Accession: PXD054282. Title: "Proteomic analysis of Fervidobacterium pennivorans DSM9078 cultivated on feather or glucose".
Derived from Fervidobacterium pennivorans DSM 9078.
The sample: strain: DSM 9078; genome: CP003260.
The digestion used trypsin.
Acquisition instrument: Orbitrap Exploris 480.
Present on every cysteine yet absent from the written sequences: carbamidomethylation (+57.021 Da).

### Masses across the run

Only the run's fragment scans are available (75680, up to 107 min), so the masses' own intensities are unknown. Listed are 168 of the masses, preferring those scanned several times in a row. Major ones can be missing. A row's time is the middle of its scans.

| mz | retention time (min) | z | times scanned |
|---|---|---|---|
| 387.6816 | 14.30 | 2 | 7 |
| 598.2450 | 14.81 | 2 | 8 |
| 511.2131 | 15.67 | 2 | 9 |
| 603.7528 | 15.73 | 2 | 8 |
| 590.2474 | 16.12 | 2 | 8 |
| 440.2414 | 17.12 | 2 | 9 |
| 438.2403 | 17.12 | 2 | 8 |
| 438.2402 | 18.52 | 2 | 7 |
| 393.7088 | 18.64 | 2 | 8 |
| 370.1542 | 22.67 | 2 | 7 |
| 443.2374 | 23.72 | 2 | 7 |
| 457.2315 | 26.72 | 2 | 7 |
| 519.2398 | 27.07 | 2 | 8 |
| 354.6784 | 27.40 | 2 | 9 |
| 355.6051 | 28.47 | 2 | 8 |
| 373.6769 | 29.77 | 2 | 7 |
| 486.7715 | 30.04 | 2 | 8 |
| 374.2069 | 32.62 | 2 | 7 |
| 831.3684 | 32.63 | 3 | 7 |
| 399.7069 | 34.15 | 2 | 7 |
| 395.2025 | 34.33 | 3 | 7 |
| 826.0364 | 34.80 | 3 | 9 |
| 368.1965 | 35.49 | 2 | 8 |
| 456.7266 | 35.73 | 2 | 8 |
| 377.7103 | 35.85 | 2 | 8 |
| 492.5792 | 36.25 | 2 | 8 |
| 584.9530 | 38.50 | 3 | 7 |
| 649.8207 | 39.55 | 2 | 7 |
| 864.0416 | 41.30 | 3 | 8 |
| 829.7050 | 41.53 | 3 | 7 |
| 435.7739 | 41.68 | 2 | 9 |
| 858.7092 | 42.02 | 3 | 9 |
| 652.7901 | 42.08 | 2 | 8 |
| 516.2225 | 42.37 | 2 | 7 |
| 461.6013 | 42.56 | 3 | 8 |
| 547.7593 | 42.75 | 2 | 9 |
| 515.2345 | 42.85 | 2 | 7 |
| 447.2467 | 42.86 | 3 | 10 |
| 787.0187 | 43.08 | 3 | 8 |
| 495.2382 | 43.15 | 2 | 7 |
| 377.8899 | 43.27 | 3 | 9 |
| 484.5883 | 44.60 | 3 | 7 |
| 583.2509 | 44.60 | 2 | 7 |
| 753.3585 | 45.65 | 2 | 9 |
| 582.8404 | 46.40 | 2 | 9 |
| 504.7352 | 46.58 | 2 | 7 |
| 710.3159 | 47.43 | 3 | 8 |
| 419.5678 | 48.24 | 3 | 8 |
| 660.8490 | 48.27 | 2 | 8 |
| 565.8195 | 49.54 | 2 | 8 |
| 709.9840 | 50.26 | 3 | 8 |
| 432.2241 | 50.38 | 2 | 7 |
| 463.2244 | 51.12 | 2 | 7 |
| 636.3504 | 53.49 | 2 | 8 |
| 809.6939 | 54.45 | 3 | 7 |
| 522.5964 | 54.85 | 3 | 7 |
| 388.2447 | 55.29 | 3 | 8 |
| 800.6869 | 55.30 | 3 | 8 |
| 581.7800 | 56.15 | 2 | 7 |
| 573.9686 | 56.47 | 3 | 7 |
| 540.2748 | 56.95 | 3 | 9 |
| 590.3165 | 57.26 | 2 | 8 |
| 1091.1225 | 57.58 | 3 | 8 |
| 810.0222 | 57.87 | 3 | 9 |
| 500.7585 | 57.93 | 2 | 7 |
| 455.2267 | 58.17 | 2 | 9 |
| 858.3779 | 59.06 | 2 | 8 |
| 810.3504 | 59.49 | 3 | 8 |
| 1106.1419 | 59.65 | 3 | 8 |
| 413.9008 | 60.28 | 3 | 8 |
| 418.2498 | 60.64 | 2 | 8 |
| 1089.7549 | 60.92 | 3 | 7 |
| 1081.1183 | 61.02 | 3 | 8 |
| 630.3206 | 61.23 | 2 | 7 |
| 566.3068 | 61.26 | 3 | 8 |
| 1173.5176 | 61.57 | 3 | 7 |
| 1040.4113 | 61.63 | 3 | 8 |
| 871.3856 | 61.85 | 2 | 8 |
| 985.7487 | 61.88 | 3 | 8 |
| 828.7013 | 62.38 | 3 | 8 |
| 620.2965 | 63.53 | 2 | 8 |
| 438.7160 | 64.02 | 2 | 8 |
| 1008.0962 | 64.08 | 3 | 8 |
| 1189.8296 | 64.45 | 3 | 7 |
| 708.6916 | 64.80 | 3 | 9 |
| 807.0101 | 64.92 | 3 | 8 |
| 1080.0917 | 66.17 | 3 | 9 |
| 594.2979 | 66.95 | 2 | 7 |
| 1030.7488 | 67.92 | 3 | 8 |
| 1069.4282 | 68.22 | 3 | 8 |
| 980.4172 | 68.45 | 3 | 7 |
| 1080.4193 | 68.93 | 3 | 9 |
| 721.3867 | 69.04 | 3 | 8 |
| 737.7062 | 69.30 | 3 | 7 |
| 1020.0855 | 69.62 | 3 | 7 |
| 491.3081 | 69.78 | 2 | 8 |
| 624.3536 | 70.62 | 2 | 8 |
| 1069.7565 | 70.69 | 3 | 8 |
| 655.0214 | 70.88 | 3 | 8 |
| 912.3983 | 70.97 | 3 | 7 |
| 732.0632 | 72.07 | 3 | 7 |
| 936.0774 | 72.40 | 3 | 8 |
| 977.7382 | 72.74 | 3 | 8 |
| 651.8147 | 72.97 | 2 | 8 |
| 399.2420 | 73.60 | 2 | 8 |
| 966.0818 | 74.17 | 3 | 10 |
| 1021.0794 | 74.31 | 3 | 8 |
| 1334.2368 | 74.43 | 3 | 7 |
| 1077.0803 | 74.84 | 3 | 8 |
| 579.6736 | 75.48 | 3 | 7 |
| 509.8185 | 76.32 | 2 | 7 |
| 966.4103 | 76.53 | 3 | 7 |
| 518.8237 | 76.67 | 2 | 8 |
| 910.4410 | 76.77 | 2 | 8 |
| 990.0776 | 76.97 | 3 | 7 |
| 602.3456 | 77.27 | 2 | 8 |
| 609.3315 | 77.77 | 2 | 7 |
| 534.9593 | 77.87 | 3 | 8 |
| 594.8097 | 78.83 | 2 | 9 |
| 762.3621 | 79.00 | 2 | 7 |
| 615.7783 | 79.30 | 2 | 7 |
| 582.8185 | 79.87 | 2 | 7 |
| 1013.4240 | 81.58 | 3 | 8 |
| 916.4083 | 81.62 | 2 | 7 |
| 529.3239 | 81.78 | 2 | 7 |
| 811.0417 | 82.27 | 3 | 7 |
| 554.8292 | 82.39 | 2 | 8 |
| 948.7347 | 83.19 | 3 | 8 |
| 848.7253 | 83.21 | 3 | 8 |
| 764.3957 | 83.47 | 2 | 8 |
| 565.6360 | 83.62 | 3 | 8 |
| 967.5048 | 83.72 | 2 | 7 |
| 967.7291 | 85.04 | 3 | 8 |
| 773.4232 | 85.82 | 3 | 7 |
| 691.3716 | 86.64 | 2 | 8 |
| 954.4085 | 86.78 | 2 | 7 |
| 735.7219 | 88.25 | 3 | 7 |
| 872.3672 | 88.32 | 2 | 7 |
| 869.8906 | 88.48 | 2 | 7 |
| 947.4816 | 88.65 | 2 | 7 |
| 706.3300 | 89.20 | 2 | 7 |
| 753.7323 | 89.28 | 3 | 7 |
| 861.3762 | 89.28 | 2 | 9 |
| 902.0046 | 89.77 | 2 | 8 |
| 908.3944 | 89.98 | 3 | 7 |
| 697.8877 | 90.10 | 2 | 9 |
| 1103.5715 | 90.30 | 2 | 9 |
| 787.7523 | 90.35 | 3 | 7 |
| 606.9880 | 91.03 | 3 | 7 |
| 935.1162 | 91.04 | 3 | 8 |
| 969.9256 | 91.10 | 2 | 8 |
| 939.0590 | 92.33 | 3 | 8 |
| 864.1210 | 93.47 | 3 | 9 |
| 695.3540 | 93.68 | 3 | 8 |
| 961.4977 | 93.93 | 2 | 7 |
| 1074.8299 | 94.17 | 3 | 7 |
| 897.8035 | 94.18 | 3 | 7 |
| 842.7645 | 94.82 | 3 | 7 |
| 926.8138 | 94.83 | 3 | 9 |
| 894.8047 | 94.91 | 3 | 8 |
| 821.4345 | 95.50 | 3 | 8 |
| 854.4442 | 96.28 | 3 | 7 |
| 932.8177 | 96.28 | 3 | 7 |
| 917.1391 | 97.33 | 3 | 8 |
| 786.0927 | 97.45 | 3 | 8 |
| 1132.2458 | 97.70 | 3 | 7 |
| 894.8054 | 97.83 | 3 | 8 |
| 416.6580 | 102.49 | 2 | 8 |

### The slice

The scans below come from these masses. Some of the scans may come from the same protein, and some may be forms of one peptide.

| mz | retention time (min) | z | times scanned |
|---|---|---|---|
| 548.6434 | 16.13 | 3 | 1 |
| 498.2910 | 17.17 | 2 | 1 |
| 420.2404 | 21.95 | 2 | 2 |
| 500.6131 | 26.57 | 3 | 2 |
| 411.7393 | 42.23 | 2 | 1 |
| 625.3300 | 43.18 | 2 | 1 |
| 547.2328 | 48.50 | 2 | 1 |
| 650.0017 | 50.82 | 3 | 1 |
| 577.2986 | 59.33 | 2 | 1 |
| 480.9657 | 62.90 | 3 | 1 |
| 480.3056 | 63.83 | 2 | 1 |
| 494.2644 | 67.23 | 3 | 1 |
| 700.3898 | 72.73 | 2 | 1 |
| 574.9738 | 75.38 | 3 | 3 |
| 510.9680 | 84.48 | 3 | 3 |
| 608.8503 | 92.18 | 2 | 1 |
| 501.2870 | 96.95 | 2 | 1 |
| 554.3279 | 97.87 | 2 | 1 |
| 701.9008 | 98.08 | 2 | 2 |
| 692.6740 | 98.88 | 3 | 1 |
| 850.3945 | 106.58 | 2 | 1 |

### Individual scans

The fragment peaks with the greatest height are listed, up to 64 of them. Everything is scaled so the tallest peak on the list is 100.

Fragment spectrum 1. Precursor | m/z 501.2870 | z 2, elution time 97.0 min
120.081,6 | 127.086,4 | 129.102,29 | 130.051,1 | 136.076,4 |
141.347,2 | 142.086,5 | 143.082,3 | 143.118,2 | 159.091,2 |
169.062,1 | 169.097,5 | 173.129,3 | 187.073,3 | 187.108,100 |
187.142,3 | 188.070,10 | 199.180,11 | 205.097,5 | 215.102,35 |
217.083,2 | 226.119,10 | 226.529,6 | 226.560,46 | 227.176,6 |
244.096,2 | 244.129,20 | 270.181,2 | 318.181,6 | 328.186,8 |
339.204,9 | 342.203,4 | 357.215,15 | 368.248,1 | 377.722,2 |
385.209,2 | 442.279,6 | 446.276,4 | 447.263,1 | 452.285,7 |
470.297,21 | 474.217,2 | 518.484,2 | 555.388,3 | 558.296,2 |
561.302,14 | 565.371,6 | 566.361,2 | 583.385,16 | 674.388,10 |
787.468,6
Assignment: DVLLDKLW (firm)
Assigned peaks:
187.108 → a2+
215.102 → b2+
470.297 → LLDK internal
244.129 → DK internal
357.215 → LDK internal
561.302 → y4+
199.180 → LL-CO internal
674.388 → y5+
328.186 → b3+
787.468 → y6+
318.181 → y2+
227.176 → LL internal
205.097 → y1+
446.276 → y3+
342.203 → LLD internal
159.091 → Imm-W

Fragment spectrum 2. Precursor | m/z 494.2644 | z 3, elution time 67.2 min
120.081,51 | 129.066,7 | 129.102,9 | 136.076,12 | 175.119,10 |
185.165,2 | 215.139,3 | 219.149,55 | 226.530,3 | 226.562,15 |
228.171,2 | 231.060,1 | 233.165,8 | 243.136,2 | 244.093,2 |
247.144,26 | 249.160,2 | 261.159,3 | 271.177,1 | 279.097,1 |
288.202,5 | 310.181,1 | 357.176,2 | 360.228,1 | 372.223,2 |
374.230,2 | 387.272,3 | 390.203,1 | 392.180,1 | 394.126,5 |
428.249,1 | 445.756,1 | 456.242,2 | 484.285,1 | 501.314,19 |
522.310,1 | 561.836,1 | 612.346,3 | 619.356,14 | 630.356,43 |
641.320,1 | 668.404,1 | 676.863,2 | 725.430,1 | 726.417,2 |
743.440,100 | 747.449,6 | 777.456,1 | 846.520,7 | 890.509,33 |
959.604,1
Assignment: GADDYIVKPFSIR (firm)
Assigned peaks:
120.081 → Imm-F
619.356 → y5+
136.076 → Imm-Y
175.119 → y1+
129.066 → b2+
846.520 → y7+
747.449 → y6+
394.126 → DDY internal
288.202 → y2+
676.863 → y11++
244.093 → b3+
374.230 → y6++
561.836 → y9++
271.177 → y2-NH3+
310.181 → y5++
522.310 → y4+
959.604 → y8+
392.180 → DYI internal

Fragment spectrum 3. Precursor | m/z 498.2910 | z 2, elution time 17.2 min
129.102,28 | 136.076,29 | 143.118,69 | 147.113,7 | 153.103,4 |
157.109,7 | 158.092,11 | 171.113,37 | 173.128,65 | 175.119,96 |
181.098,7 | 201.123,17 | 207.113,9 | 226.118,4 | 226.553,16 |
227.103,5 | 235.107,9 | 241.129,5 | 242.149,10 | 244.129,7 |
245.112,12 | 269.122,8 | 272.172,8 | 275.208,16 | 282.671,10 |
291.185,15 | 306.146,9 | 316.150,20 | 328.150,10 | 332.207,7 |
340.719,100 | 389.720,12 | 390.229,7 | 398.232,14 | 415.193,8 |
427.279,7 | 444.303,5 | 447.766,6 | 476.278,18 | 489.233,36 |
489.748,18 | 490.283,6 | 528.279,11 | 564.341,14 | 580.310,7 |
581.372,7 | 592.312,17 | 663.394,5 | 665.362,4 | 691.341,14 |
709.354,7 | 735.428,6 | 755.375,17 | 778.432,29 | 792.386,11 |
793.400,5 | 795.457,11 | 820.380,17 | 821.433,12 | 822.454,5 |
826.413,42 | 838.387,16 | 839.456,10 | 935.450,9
Assignment: TVDVHIRR (firm)
Assigned peaks:
340.719 → y5++
175.119 → y1+
173.128 → a2+
778.432 → y6-NH3+
316.150 → b3+
201.123 → b2+
291.185 → y4++
398.232 → y6++
564.341 → y4-NH3+
389.720 → y6-NH3++
795.457 → y6+
158.092 → y1-NH3+
282.671 → y4-NH3++
332.207 → y5-NH3++
427.279 → y3-NH3+
157.109 → y1-H2O+
447.766 → y7++
444.303 → y3+
665.362 → b6+
Likely interfering peptide: AVAYAMDKK [z=2] - y1+ 147.113, b2+ 171.113, b3+ 242.149, y2+ 275.208, y5+ 592.312, y6+ 755.375, y7+ 826.413

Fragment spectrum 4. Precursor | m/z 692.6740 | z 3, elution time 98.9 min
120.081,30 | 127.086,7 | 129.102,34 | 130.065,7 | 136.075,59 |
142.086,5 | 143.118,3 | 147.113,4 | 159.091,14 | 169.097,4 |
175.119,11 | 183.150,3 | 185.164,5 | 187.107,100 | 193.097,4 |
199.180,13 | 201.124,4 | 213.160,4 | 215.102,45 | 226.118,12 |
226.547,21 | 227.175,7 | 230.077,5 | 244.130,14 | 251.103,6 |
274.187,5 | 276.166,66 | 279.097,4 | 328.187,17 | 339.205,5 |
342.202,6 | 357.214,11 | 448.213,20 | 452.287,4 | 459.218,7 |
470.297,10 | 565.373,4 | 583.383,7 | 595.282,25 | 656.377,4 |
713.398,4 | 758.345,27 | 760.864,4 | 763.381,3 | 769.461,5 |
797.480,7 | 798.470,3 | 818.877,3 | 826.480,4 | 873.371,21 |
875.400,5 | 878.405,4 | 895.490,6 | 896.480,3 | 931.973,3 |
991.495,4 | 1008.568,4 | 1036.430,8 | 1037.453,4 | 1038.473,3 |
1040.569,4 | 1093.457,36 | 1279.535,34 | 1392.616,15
Relative to scan 1, this peptide measures about 1074.44 Da heavier. Recurring here: that scan's b2+ and b3+. Moved by the same mass: that scan's y1+ to 1279.535 (y10+ here), y2+ to 1392.616 (y11+ here).
Assignment: DVLLDKLWGYDYFGDTR (firm)
Assigned peaks:
187.107 → a2+
276.166 → y2+
136.075 → Imm-Y
215.102 → b2+
1093.457 → y9+
1279.535 → y10+
120.081 → Imm-F
758.345 → y6+
595.282 → y5+
873.371 → y7+
448.213 → y4+
328.187 → b3+
1392.616 → y11+
244.130 → DK internal
159.091 → Imm-W
199.180 → LL-CO internal
357.214 → LDK internal
175.119 → y1+
470.297 → LLDK internal
1036.430 → y8+
797.480 → b7+
227.175 → LL internal
251.103 → YD-CO internal
342.202 → LLD internal
185.164 → VL-CO internal
1040.569 → b9+
213.160 → VL internal
279.097 → YD internal
760.864 → y12++

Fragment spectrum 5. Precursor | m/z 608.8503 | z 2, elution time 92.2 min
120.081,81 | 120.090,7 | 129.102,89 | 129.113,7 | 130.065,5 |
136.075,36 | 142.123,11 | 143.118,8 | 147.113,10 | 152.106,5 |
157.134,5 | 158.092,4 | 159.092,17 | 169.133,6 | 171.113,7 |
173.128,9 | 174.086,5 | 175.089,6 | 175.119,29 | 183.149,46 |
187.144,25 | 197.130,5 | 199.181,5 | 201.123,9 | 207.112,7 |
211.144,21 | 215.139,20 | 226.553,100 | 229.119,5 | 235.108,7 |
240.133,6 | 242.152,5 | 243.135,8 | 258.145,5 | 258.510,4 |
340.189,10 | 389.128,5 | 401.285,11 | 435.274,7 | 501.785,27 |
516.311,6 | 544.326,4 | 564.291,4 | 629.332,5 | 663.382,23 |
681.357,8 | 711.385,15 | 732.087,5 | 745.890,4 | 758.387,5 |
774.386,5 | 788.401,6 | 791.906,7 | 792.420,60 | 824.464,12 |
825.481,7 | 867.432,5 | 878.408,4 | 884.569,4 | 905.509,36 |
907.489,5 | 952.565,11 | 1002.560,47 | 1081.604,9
Assignment: LTPLEFDLLR (firm)
Assigned peaks:
120.081 → Imm-F
792.420 → y6+
1002.560 → y8+
905.509 → y7+
175.119 → y1+
501.785 → y8++
187.144 → a2+
663.382 → y5+
215.139 → b2+
401.285 → y3+
340.189 → PLE internal
129.113 → Imm-R
516.311 → y4+
197.130 → b2-H2O+
158.092 → y1-NH3+

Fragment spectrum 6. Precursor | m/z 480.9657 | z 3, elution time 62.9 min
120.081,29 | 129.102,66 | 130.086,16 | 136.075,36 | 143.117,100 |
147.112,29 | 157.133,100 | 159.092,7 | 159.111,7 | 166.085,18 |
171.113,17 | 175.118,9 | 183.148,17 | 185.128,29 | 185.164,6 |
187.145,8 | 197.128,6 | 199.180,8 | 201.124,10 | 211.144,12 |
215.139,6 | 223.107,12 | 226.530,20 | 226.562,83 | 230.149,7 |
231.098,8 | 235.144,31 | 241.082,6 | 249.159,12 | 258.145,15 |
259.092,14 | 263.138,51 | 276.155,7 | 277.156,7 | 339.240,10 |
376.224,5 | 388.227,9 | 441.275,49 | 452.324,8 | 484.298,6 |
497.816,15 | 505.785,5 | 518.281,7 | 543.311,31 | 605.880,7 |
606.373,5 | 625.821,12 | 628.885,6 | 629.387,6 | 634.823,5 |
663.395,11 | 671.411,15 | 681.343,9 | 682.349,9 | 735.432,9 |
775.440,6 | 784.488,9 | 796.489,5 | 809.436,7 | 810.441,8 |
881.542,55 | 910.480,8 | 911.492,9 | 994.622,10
Assignment: AIVYLPIKPEVAK (firm)
Assigned peaks:
157.133 → a2+
129.102 → y1-H2O+
881.542 → y8+
441.275 → y8++
136.075 → Imm-Y
543.311 → y5+
147.112 → y1+
185.128 → b2+
130.086 → y1-NH3+
497.816 → y9++
671.411 → y6+
201.124 → y2-NH3+
339.240 → PIK internal
994.622 → y9+
784.488 → y7+
452.324 → LPIK internal
159.111 → y3++
629.387 → y11++ 13C
628.885 → y11++
376.224 → IVY internal
Likely interfering peptide: GIEEVTKYIEEK [z=3] - b2+ 171.113, y2+ 276.155, y4+ 518.281, y5+ 681.343, y6+ 809.436, y7+ 910.480

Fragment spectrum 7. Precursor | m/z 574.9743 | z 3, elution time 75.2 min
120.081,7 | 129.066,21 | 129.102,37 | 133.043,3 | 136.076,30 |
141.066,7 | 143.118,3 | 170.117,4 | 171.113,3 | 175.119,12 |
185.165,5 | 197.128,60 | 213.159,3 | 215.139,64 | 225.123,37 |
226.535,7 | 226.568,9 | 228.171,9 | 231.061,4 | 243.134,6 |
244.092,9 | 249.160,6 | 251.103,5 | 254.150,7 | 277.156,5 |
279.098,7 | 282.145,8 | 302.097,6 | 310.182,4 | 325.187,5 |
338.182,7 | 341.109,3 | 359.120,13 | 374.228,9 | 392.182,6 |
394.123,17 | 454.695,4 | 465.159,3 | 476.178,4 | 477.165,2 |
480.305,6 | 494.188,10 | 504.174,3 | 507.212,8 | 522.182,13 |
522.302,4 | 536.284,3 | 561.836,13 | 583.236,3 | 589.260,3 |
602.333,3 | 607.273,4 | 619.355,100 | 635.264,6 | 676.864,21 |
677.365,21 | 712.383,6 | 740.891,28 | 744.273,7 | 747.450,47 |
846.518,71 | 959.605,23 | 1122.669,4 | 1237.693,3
Relative to scan 2, this peptide measures about 242.13 Da heavier. Shared peaks include that scan's y5+, y5++, y6+, y6++, y7+, y8+, y9++ and y11++.
Assignment: ELGADDYIVKPFSIR (firm)
Assigned peaks:
619.355 → y5+
846.518 → y7+
215.139 → a2+
747.450 → y6+
225.123 → b2-H2O+
136.076 → Imm-Y
740.891 → y13++
959.605 → y8+
129.066 → GA internal
677.365 → y11++ 13C
676.864 → y11++
394.123 → DDY internal
359.120 → GADD internal
561.836 → y9++
175.119 → y1+
374.228 → y6++
228.171 → VK internal
244.092 → GAD internal
282.145 → b3-H2O+
507.212 → DDYI internal
279.098 → DY internal
120.081 → Imm-F
243.134 → b2+
392.182 → DYI internal
249.160 → YI-CO internal
302.097 → ADD internal
480.305 → y8++
712.383 → y12++
277.156 → YI internal
251.103 → DY-CO internal
185.165 → IV-CO internal
310.182 → y5++
1122.669 → y9+
522.302 → y4+
231.061 → DD internal
602.333 → y5-NH3+
583.236 → b6-H2O+
143.118 → LG-CO internal
1237.693 → y10+
171.113 → LG internal
465.159 → ADDY internal
213.159 → IV internal

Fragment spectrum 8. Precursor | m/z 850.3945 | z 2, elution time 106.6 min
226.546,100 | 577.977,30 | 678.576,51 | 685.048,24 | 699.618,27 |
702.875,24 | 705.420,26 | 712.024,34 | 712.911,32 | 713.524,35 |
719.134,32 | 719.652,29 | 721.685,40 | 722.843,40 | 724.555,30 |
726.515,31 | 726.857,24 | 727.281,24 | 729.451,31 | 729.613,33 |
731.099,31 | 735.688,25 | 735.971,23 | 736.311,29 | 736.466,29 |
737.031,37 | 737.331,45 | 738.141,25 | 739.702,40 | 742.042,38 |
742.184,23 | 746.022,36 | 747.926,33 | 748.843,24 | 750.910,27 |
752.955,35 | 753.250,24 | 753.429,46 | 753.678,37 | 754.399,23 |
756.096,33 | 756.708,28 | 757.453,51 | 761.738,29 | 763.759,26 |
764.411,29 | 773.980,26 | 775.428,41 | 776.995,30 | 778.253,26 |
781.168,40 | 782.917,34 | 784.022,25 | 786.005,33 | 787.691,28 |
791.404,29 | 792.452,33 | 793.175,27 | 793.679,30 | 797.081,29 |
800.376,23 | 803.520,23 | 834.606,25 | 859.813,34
Assignment: no reliable match

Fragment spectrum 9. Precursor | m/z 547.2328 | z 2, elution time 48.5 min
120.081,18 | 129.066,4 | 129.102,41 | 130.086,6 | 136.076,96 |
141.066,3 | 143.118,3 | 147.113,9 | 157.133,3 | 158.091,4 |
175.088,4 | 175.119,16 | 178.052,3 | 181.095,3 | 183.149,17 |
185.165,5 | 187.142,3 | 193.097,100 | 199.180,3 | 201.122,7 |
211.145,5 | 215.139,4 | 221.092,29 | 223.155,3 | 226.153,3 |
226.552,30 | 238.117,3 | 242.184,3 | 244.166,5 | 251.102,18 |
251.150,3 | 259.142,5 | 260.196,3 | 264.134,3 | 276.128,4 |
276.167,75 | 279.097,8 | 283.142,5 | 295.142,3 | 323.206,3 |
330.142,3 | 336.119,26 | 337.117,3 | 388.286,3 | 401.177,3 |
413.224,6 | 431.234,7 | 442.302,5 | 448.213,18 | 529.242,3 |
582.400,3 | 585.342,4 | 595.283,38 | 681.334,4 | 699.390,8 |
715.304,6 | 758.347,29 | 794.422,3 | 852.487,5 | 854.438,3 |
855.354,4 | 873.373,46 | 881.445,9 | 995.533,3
Compared with scan 4, the neutral mass is about 982.55 Da lighter. Recurring here: scan 4's y1+, y2+, y4+, y5+, y6+ and y7+.
Assignment: GYDYFGDTR (firm)
Assigned peaks:
193.097 → a2+
136.076 → Imm-Y
276.167 → y2+
873.373 → y7+
595.283 → y5+
221.092 → b2+
758.347 → y6+
336.119 → b3+
448.213 → y4+
251.102 → YD-CO internal
120.081 → Imm-F
175.119 → y1+
279.097 → YD internal
259.142 → y2-NH3+
158.091 → y1-NH3+

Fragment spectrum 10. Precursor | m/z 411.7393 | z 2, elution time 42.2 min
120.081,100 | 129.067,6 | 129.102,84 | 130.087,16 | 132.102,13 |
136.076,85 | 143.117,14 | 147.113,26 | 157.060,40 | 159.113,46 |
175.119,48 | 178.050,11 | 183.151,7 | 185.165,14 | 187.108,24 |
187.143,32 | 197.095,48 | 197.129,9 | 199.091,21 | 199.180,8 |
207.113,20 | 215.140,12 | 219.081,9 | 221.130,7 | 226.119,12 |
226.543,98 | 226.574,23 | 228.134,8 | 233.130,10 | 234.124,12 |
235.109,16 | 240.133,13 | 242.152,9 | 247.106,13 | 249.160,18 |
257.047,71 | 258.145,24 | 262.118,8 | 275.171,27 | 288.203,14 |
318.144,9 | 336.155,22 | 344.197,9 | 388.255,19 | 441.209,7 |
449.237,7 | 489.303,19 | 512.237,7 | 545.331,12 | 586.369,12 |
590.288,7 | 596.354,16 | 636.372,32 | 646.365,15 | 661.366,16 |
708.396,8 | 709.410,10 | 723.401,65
Assignment: VSFTLQK (firm)
Assigned peaks:
120.081 → Imm-F
129.102 → y1-H2O+
723.401 → y6+
159.113 → a2+
636.372 → y5+
275.171 → y2+
147.113 → y1+
258.145 → y2-NH3+
187.108 → b2+
336.155 → SFT internal
489.303 → y4+
388.255 → y3+
130.087 → y1-NH3+
318.144 → SFT-H2O internal
449.237 → SFTL internal

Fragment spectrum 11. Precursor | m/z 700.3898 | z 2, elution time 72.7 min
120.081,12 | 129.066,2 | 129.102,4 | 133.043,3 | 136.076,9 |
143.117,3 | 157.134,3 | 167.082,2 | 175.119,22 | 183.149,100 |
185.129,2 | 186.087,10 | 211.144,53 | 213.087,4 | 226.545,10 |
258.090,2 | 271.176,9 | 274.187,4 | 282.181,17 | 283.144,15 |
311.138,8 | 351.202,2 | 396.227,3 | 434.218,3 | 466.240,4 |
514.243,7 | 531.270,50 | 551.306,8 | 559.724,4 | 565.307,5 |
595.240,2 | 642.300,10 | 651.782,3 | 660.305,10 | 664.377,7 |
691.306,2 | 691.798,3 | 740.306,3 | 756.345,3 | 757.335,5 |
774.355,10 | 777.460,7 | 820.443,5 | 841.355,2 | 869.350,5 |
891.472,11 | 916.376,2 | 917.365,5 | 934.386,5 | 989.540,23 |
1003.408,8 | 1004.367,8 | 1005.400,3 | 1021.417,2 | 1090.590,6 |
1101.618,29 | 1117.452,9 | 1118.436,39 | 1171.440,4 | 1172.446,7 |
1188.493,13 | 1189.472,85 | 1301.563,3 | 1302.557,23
Assignment: GAGLPLACSTAILR (fair)
Assigned peaks:
1101.618 → y10+
175.119 → y1+
891.472 → y8+
186.087 → b3+
271.176 → y2-NH3+
551.306 → y10++
820.443 → y7+
396.227 → b5+
133.043 → Imm-C(cam)
129.066 → b2+

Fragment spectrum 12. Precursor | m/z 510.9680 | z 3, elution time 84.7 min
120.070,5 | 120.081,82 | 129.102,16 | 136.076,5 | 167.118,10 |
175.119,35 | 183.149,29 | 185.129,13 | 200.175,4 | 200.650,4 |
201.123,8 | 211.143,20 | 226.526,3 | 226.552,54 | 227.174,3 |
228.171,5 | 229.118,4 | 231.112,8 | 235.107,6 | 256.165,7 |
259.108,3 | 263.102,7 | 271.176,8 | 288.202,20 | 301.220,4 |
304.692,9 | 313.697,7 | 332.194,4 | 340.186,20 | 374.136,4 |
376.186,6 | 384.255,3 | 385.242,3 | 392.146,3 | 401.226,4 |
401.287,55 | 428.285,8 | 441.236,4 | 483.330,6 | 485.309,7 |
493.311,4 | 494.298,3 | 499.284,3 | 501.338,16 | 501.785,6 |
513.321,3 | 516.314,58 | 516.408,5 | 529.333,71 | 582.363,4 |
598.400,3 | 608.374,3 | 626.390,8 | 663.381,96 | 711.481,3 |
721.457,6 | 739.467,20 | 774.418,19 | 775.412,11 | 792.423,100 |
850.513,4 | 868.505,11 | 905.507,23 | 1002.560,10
Relative to scan 5, this peptide measures about 314.20 Da heavier. The peaks in common include scan 5's y1+, y3+, y4+, y5+, y6+, y7+, y8+ and y8++. Shifted by that mass: scan 5's b2+ to 529.333 (b5+ here).
Assignment: KVSLTPLEFDLLR (firm)
Assigned peaks:
792.423 → y6+
663.381 → y5+
120.081 → Imm-F
529.333 → b5+
516.314 → y4+
401.287 → y3+
175.119 → y1+
905.507 → y7+
288.202 → y2+
211.143 → b2-NH3+
739.467 → b7+
340.186 → PLE internal
774.418 → y6-H2O+
501.338 → a5+
868.505 → b8+
1002.560 → y8+
304.692 → b6-H2O++
271.176 → y2-NH3+
626.390 → b6+
428.285 → b4+
201.123 → SL internal
263.102 → FD internal
256.165 → b5-H2O++
313.697 → b6++
501.785 → y8++
376.186 → FDL internal
721.457 → b7-H2O+
235.107 → FD-CO internal
228.171 → b2+
200.175 → a2+
229.118 → DL internal
332.194 → y5++
374.136 → EFD-H2O internal
441.236 → TPLE internal
499.284 → y4-NH3+
608.374 → b6-H2O+
384.255 → y3-NH3+
392.146 → EFD internal
227.174 → LL internal

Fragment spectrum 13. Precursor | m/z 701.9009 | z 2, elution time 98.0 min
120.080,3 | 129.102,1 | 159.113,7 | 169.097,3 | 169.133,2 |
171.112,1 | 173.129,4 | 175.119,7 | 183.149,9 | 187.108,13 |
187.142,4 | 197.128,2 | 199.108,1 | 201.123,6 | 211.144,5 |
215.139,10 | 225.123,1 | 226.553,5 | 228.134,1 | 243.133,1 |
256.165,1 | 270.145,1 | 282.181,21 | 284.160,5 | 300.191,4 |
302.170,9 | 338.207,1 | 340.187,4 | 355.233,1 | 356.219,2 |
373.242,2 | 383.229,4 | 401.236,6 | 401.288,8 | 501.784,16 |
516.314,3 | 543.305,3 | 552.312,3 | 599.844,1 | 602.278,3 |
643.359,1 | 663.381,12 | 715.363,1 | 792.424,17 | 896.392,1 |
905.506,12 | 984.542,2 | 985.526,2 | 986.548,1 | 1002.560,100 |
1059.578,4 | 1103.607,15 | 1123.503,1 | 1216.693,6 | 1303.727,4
Compared with scan 12, this peptide measures about 128.09 Da lighter. Shared peaks include that scan's y1+, y3+, y4+, y5+, y6+, y7+, y8+ and y8++. Moved by the same mass: scan 12's b4+ to 300.191 (b3+ here), b5+ to 401.236 (b4+ here).
Assignment: VSLTPLEFDLLR (firm)
Assigned peaks:
1002.560 → y8+
282.181 → b3-H2O+
792.424 → y6+
501.784 → y8++
1103.607 → y9+
187.108 → b2+
905.506 → y7+
663.381 → y5+
215.139 → LT internal
302.170 → SLT internal
183.149 → PL-CO internal
401.288 → y3+
159.113 → a2+
175.119 → y1+
401.236 → b4+
1216.693 → y10+
201.123 → SL internal
211.144 → PL internal
284.160 → SLT-H2O internal
383.229 → b4-H2O+
1303.727 → y11+
173.129 → SL-CO internal
187.142 → LT-CO internal
340.187 → PLE internal
300.191 → b3+
552.312 → y9++
543.305 → y9-H2O++
516.314 → y4+
169.097 → b2-H2O+
120.080 → Imm-F
602.278 → PLEFD internal
985.526 → y8-NH3+
197.128 → LT-H2O internal
984.542 → y8-H2O+
373.242 → a4+
243.133 → LE internal
715.363 → PLEFDL internal
171.112 → TP-CO internal
643.359 → y11-H2O++
225.123 → LE-H2O internal
599.844 → y10-H2O++
199.108 → TP internal

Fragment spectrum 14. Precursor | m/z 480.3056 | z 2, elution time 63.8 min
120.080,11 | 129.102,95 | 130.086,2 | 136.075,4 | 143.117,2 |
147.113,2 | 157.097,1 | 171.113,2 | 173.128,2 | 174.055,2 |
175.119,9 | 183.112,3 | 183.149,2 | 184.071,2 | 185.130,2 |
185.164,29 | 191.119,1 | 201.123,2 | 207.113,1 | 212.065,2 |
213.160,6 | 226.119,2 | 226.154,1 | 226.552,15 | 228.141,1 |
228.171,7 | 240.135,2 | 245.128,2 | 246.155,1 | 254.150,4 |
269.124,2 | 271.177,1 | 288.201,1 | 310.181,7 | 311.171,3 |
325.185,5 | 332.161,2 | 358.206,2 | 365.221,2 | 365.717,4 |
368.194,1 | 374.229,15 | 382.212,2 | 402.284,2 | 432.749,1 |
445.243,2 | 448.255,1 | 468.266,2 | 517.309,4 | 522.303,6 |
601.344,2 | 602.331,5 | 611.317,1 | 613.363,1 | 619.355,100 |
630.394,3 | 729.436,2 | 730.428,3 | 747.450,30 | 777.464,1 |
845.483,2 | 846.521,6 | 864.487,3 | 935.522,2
Against scan 2, this peptide measures about 521.17 Da lighter. Shared peaks include that scan's y1+, y2+, y4+, y5+, y5++, y6+, y6++ and y7+.
Assignment: IVKPFSIR (firm)
Assigned peaks:
619.355 → y5+
747.450 → y6+
185.164 → a2+
374.229 → y6++
120.080 → Imm-F
175.119 → y1+
228.171 → VK internal
310.181 → y5++
213.160 → b2+
846.521 → y7+
522.303 → y4+
602.331 → y5-NH3+
365.717 → y6-NH3++
183.112 → SI-H2O internal
730.428 → y6-NH3+
729.436 → y6-H2O+
365.221 → y6-H2O++
601.344 → y5-H2O+
245.128 → PF internal
201.123 → SI internal
445.243 → PFSI internal
173.128 → SI-CO internal
332.161 → PFS internal
358.206 → y3-NH3+
226.154 → KP internal
288.201 → y2+
271.177 → y2-NH3+

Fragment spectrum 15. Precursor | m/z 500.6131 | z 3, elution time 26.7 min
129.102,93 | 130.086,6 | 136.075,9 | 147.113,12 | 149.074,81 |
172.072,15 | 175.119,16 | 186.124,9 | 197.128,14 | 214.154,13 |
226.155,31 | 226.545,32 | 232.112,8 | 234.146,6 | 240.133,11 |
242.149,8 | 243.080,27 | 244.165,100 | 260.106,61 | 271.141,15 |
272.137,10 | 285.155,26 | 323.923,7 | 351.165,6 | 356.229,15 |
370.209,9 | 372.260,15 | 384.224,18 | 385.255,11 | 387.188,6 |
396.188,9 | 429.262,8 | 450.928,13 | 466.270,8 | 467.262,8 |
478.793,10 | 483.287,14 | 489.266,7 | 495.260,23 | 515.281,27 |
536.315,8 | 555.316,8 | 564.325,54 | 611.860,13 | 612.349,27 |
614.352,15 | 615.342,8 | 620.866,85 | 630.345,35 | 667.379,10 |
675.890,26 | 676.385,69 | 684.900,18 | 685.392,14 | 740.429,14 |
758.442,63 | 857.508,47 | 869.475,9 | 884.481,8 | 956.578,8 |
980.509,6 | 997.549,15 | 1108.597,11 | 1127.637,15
Assignment: MQLGNVVKEEKPK (firm)
Assigned peaks:
244.165 → y2+
129.102 → y1-H2O+
620.866 → y11++
676.385 → y12-NH3++
758.442 → y6+
260.106 → b2+
564.325 → y10++
857.508 → y7+
630.345 → y5+
226.155 → y2-H2O+
515.281 → KEEK internal
243.080 → b2-NH3+
612.349 → y11-NH3++
285.155 → LGN internal
675.890 → y12-H2O++
684.900 → y12++
384.224 → LGNV internal
372.260 → y3+
1127.637 → y10+
172.072 → GN internal
271.141 → GNV internal
740.429 → y6-H2O+
611.860 → y11-H2O++
147.113 → y1+
478.793 → y8++
370.209 → GNVV internal
956.578 → y8+
232.112 → a2+
555.316 → y10-H2O++
242.149 → y4-H2O++
429.262 → y7++
130.086 → y1-NH3+
387.188 → KEE internal

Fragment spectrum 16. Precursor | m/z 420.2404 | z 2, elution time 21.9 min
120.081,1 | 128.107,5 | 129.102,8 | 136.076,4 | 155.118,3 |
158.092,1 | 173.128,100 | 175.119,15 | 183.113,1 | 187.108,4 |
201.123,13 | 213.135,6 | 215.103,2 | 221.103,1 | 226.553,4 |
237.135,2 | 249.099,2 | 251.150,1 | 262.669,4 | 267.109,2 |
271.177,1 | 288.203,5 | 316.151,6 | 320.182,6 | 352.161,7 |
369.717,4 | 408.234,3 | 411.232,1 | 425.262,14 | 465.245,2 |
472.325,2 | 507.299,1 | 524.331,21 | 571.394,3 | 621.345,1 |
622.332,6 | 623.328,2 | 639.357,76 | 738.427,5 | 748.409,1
Relative to scan 3, the neutral mass is about 156.10 Da lighter. Shared peaks include that scan's b2+, b3+ and y1+. Shifted by that mass, divided by the ion's charge: scan 3's y3+ to 288.203 (y2+ here), y5++ to 262.669 (y4++ here), y6+ to 639.357 (y5+ here), y6++ to 320.182 (y5++ here), y7++ to 369.717 (y6++ here).
Assignment: TVDVHIR (firm)
Assigned peaks:
173.128 → a2+
639.357 → y5+
524.331 → y4+
175.119 → y1+
425.262 → y3+
201.123 → b2+
352.161 → DVH internal
316.151 → b3+
622.332 → y5-NH3+
320.182 → y5++
288.203 → y2+
738.427 → y6+
262.669 → y4++
187.108 → VD-CO internal
369.717 → y6++
408.234 → y3-NH3+
465.245 → DVHI internal
237.135 → VH internal
215.103 → VD internal
183.113 → b2-H2O+
251.150 → HI internal
158.092 → y1-NH3+
507.299 → y4-NH3+
271.177 → y2-NH3+
411.232 → precursor-H2O++
621.345 → y5-H2O+

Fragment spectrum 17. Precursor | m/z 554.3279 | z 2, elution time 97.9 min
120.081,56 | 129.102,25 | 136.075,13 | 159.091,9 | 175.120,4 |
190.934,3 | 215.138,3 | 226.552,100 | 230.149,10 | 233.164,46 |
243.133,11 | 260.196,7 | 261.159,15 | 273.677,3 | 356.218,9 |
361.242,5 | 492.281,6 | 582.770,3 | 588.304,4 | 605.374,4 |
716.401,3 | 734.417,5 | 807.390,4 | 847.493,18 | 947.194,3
Assignment: FILEIMTKI (firm)
Assigned peaks:
120.081 → Imm-F
233.164 → a2+
847.493 → y7+
261.159 → b2+
243.133 → LE internal
230.149 → TK internal
356.218 → ILE internal
260.196 → y2+
492.281 → y4+
361.242 → y3+
734.417 → y6+
605.374 → y5+
716.401 → y6-H2O+
215.138 → LE-CO internal

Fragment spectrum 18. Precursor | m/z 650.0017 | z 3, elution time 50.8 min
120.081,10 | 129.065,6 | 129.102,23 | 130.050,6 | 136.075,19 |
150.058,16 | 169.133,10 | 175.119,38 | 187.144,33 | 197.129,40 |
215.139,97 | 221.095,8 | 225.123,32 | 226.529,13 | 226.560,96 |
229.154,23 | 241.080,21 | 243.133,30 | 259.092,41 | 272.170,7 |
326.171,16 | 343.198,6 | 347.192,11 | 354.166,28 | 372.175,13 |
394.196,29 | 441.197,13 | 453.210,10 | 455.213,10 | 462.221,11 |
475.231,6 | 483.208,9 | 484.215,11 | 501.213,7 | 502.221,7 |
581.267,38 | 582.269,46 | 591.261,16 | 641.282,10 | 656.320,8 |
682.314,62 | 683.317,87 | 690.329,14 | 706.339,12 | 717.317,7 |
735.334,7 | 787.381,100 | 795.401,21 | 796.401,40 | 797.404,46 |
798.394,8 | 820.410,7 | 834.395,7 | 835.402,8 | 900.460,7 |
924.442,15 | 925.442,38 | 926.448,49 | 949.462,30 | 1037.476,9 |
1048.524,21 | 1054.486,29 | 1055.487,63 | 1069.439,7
Assignment: TLQKEGYEVIPVEDAEK (firm)
Assigned peaks:
787.381 → y7+
215.139 → b2+
197.129 → b2-H2O+
187.144 → a2+
949.462 → b8+
394.196 → y7++
129.102 → y1-H2O+
1048.524 → b9+
136.075 → Imm-Y
591.261 → y5+
326.171 → b3-NH3+
690.329 → y6+
441.197 → PVED internal
462.221 → y4+
347.192 → y3+
820.410 → b7+
900.460 → y8+
475.231 → b8++
343.198 → b3+

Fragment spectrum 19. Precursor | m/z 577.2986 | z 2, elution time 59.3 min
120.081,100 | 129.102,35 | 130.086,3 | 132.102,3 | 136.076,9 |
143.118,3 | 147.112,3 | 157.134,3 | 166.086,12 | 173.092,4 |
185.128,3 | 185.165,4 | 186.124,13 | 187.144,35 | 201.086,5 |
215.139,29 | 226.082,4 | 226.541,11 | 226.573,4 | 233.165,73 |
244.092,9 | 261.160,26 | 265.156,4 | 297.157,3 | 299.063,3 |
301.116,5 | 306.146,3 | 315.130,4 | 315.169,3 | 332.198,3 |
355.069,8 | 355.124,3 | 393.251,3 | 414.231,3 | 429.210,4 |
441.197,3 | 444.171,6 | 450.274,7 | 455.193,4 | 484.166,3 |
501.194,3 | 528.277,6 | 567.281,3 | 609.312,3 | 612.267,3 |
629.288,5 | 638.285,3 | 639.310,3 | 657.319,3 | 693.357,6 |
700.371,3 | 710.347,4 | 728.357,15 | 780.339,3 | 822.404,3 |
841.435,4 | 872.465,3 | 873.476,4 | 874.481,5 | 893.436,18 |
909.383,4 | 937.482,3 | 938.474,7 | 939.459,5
Assignment: FLAENEGKVF (firm)
Assigned peaks:
120.081 → Imm-F
233.165 → a2+
261.160 → b2+
893.436 → y8+
186.124 → GK internal
166.086 → y1+
244.092 → EN internal
450.274 → y4+
444.171 → AENE internal
693.357 → y6+
201.086 → AE internal
301.116 → NEG internal
173.092 → AE-CO internal
429.210 → NEGK internal
265.156 → y2+
315.130 → AEN internal
226.082 → EN-H2O internal
332.198 → b3+
297.157 → EGK-H2O internal
822.404 → y7+
185.128 → LA internal
393.251 → y3+
157.134 → LA-CO internal
315.169 → EGK internal

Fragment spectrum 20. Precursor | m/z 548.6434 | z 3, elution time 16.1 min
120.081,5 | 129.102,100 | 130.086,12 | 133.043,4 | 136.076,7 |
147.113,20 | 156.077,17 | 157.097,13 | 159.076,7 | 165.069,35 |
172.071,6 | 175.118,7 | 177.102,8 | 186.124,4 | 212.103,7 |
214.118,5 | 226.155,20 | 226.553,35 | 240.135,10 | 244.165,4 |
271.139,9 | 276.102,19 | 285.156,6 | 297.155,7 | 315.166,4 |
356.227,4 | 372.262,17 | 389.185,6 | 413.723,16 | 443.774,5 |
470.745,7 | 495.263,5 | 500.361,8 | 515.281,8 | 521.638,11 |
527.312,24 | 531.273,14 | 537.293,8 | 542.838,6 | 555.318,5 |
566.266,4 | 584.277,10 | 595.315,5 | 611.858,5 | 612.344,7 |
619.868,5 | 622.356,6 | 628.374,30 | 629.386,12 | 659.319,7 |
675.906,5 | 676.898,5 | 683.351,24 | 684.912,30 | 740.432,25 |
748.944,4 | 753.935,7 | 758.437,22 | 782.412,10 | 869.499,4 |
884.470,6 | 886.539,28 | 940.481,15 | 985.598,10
Assignment: M[Oxidation]QLGNVVKEEKPKK (firm)
Assigned peaks:
129.102 → y1-H2O+
684.912 → y12++
628.374 → y11++
886.539 → y7+
740.432 → y6-H2O+
527.312 → precursor-CH4SO+++
758.437 → y6+
147.113 → y1+
276.102 → b2+
372.262 → y3+
130.086 → y1-NH3+
985.598 → y8+
271.139 → GNV internal
515.281 → KEEK internal
500.361 → y4+
659.319 → b6+
212.103 → b2-CH4SO+
389.185 → b3+
285.156 → LGN internal
542.838 → y9++
675.906 → y12-H2O++
619.868 → y11-NH3++
443.774 → y7++
869.499 → y7-NH3+
748.944 → y13++

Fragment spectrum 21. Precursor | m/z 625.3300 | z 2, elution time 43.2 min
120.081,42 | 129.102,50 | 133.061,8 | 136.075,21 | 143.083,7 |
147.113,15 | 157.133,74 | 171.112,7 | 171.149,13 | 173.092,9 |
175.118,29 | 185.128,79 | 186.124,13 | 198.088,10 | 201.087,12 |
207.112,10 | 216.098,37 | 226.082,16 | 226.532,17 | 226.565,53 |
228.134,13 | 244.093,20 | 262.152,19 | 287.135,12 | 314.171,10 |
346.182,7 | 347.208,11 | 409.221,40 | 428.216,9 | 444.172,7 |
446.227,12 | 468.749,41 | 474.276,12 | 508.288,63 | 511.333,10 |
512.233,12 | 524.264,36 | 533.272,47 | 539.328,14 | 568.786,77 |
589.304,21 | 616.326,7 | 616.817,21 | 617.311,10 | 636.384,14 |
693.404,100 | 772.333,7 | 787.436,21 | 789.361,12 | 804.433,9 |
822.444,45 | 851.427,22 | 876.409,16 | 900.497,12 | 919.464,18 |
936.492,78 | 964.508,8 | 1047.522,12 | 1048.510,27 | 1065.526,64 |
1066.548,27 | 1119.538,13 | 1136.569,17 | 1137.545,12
Assignment: LAENEGKVFSR (firm)
Assigned peaks:
693.404 → y6+
185.128 → b2+
936.492 → y8+
568.786 → y10++
157.133 → a2+
1065.526 → y9+
508.288 → y4+
533.272 → y9++
822.444 → y7+
120.081 → Imm-F
468.749 → y8++
409.221 → y3+
216.098 → EN-CO internal
524.264 → y9-H2O++
175.118 → y1+
1048.510 → y9-NH3+
616.817 → precursor-NH3++
244.093 → EN internal
262.152 → y2+
919.464 → y8-NH3+
1136.569 → y10+
226.082 → EN-H2O internal
636.384 → y5+
1119.538 → y10-NH3+
186.124 → GK internal
201.087 → AE internal
1047.522 → y9-H2O+
347.208 → y6++
314.171 → b3+
428.216 → b4+
173.092 → AE-CO internal
804.433 → y7-H2O+
616.326 → precursor-H2O++
444.172 → AENE internal

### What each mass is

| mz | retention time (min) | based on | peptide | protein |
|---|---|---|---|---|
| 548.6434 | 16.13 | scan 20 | M[Oxidation]QLGNVVKEEKPKK | Response regulator with CheY-like receiver domain and winged-helix DNA-binding domain (H9U9P9) |
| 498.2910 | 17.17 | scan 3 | TVDVHIRR | Response regulator with CheY-like receiver domain and winged-helix DNA-binding domain (H9U9P9) |
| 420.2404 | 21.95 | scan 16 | TVDVHIR | Response regulator with CheY-like receiver domain and winged-helix DNA-binding domain (H9U9P9) |
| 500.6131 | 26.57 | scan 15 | MQLGNVVKEEKPK | Response regulator with CheY-like receiver domain and winged-helix DNA-binding domain (H9U9P9) |
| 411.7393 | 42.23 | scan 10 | VSFTLQK | Response regulator with CheY-like receiver domain and winged-helix DNA-binding domain (H9U9P9) |
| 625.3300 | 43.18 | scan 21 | LAENEGKVFSR | Response regulator with CheY-like receiver domain and winged-helix DNA-binding domain (H9U9P9) |
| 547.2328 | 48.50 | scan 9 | GYDYFGDTR | Response regulator with CheY-like receiver domain and winged-helix DNA-binding domain (H9U9P9) |
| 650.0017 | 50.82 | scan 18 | TLQKEGYEVIPVEDAEK | Response regulator with CheY-like receiver domain and winged-helix DNA-binding domain (H9U9P9) |
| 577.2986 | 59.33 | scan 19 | FLAENEGKVF | Response regulator with CheY-like receiver domain and winged-helix DNA-binding domain (H9U9P9) |
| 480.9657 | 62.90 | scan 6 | AIVYLPIKPEVAK | Tetratricopeptide repeat protein (H9UE98) |
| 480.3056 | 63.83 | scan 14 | IVKPFSIR | Response regulator with CheY-like receiver domain and winged-helix DNA-binding domain (H9U9P9) |
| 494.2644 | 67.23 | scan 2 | GADDYIVKPFSIR | Response regulator with CheY-like receiver domain and winged-helix DNA-binding domain (H9U9P9) |
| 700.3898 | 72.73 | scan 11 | GAGLPLACSTAILR (uncertain) | Tetratricopeptide repeat protein (H9UE98), if the peptide is right |
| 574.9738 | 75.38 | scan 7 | ELGADDYIVKPFSIR | Response regulator with CheY-like receiver domain and winged-helix DNA-binding domain (H9U9P9) |
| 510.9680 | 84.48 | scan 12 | KVSLTPLEFDLLR | Response regulator with CheY-like receiver domain and winged-helix DNA-binding domain (H9U9P9) |
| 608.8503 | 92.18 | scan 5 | LTPLEFDLLR | Response regulator with CheY-like receiver domain and winged-helix DNA-binding domain (H9U9P9) |
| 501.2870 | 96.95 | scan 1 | DVLLDKLW | Response regulator with CheY-like receiver domain and winged-helix DNA-binding domain (H9U9P9) |
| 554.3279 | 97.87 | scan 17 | FILEIMTKI | Tetratricopeptide repeat protein (H9UE98) |
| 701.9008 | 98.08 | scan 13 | VSLTPLEFDLLR | Response regulator with CheY-like receiver domain and winged-helix DNA-binding domain (H9U9P9) |
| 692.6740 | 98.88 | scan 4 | DVLLDKLWGYDYFGDTR | Response regulator with CheY-like receiver domain and winged-helix DNA-binding domain (H9U9P9) |
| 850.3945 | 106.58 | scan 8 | unassigned | - |

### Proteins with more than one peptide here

- Scans 1, 2, 3, 4, 5, 7, 9, 10, 12, 13, 14, 15, 16, 18, 19, 20 and 21: 17 peptides of Response regulator with CheY-like receiver domain and winged-helix DNA-binding domain (Ferpe_0080, H9U9P9). These scans cover residues 19-38, 97-111, 124-137 and 158-207 of its 240 residues.
- Scans 6 and 17: 2 peptides of Tetratricopeptide repeat protein (Ferpe_1788, H9UE98). These scans cover residues 6-18 and 522-530 of its 530 residues. Scan 11 may belong here too.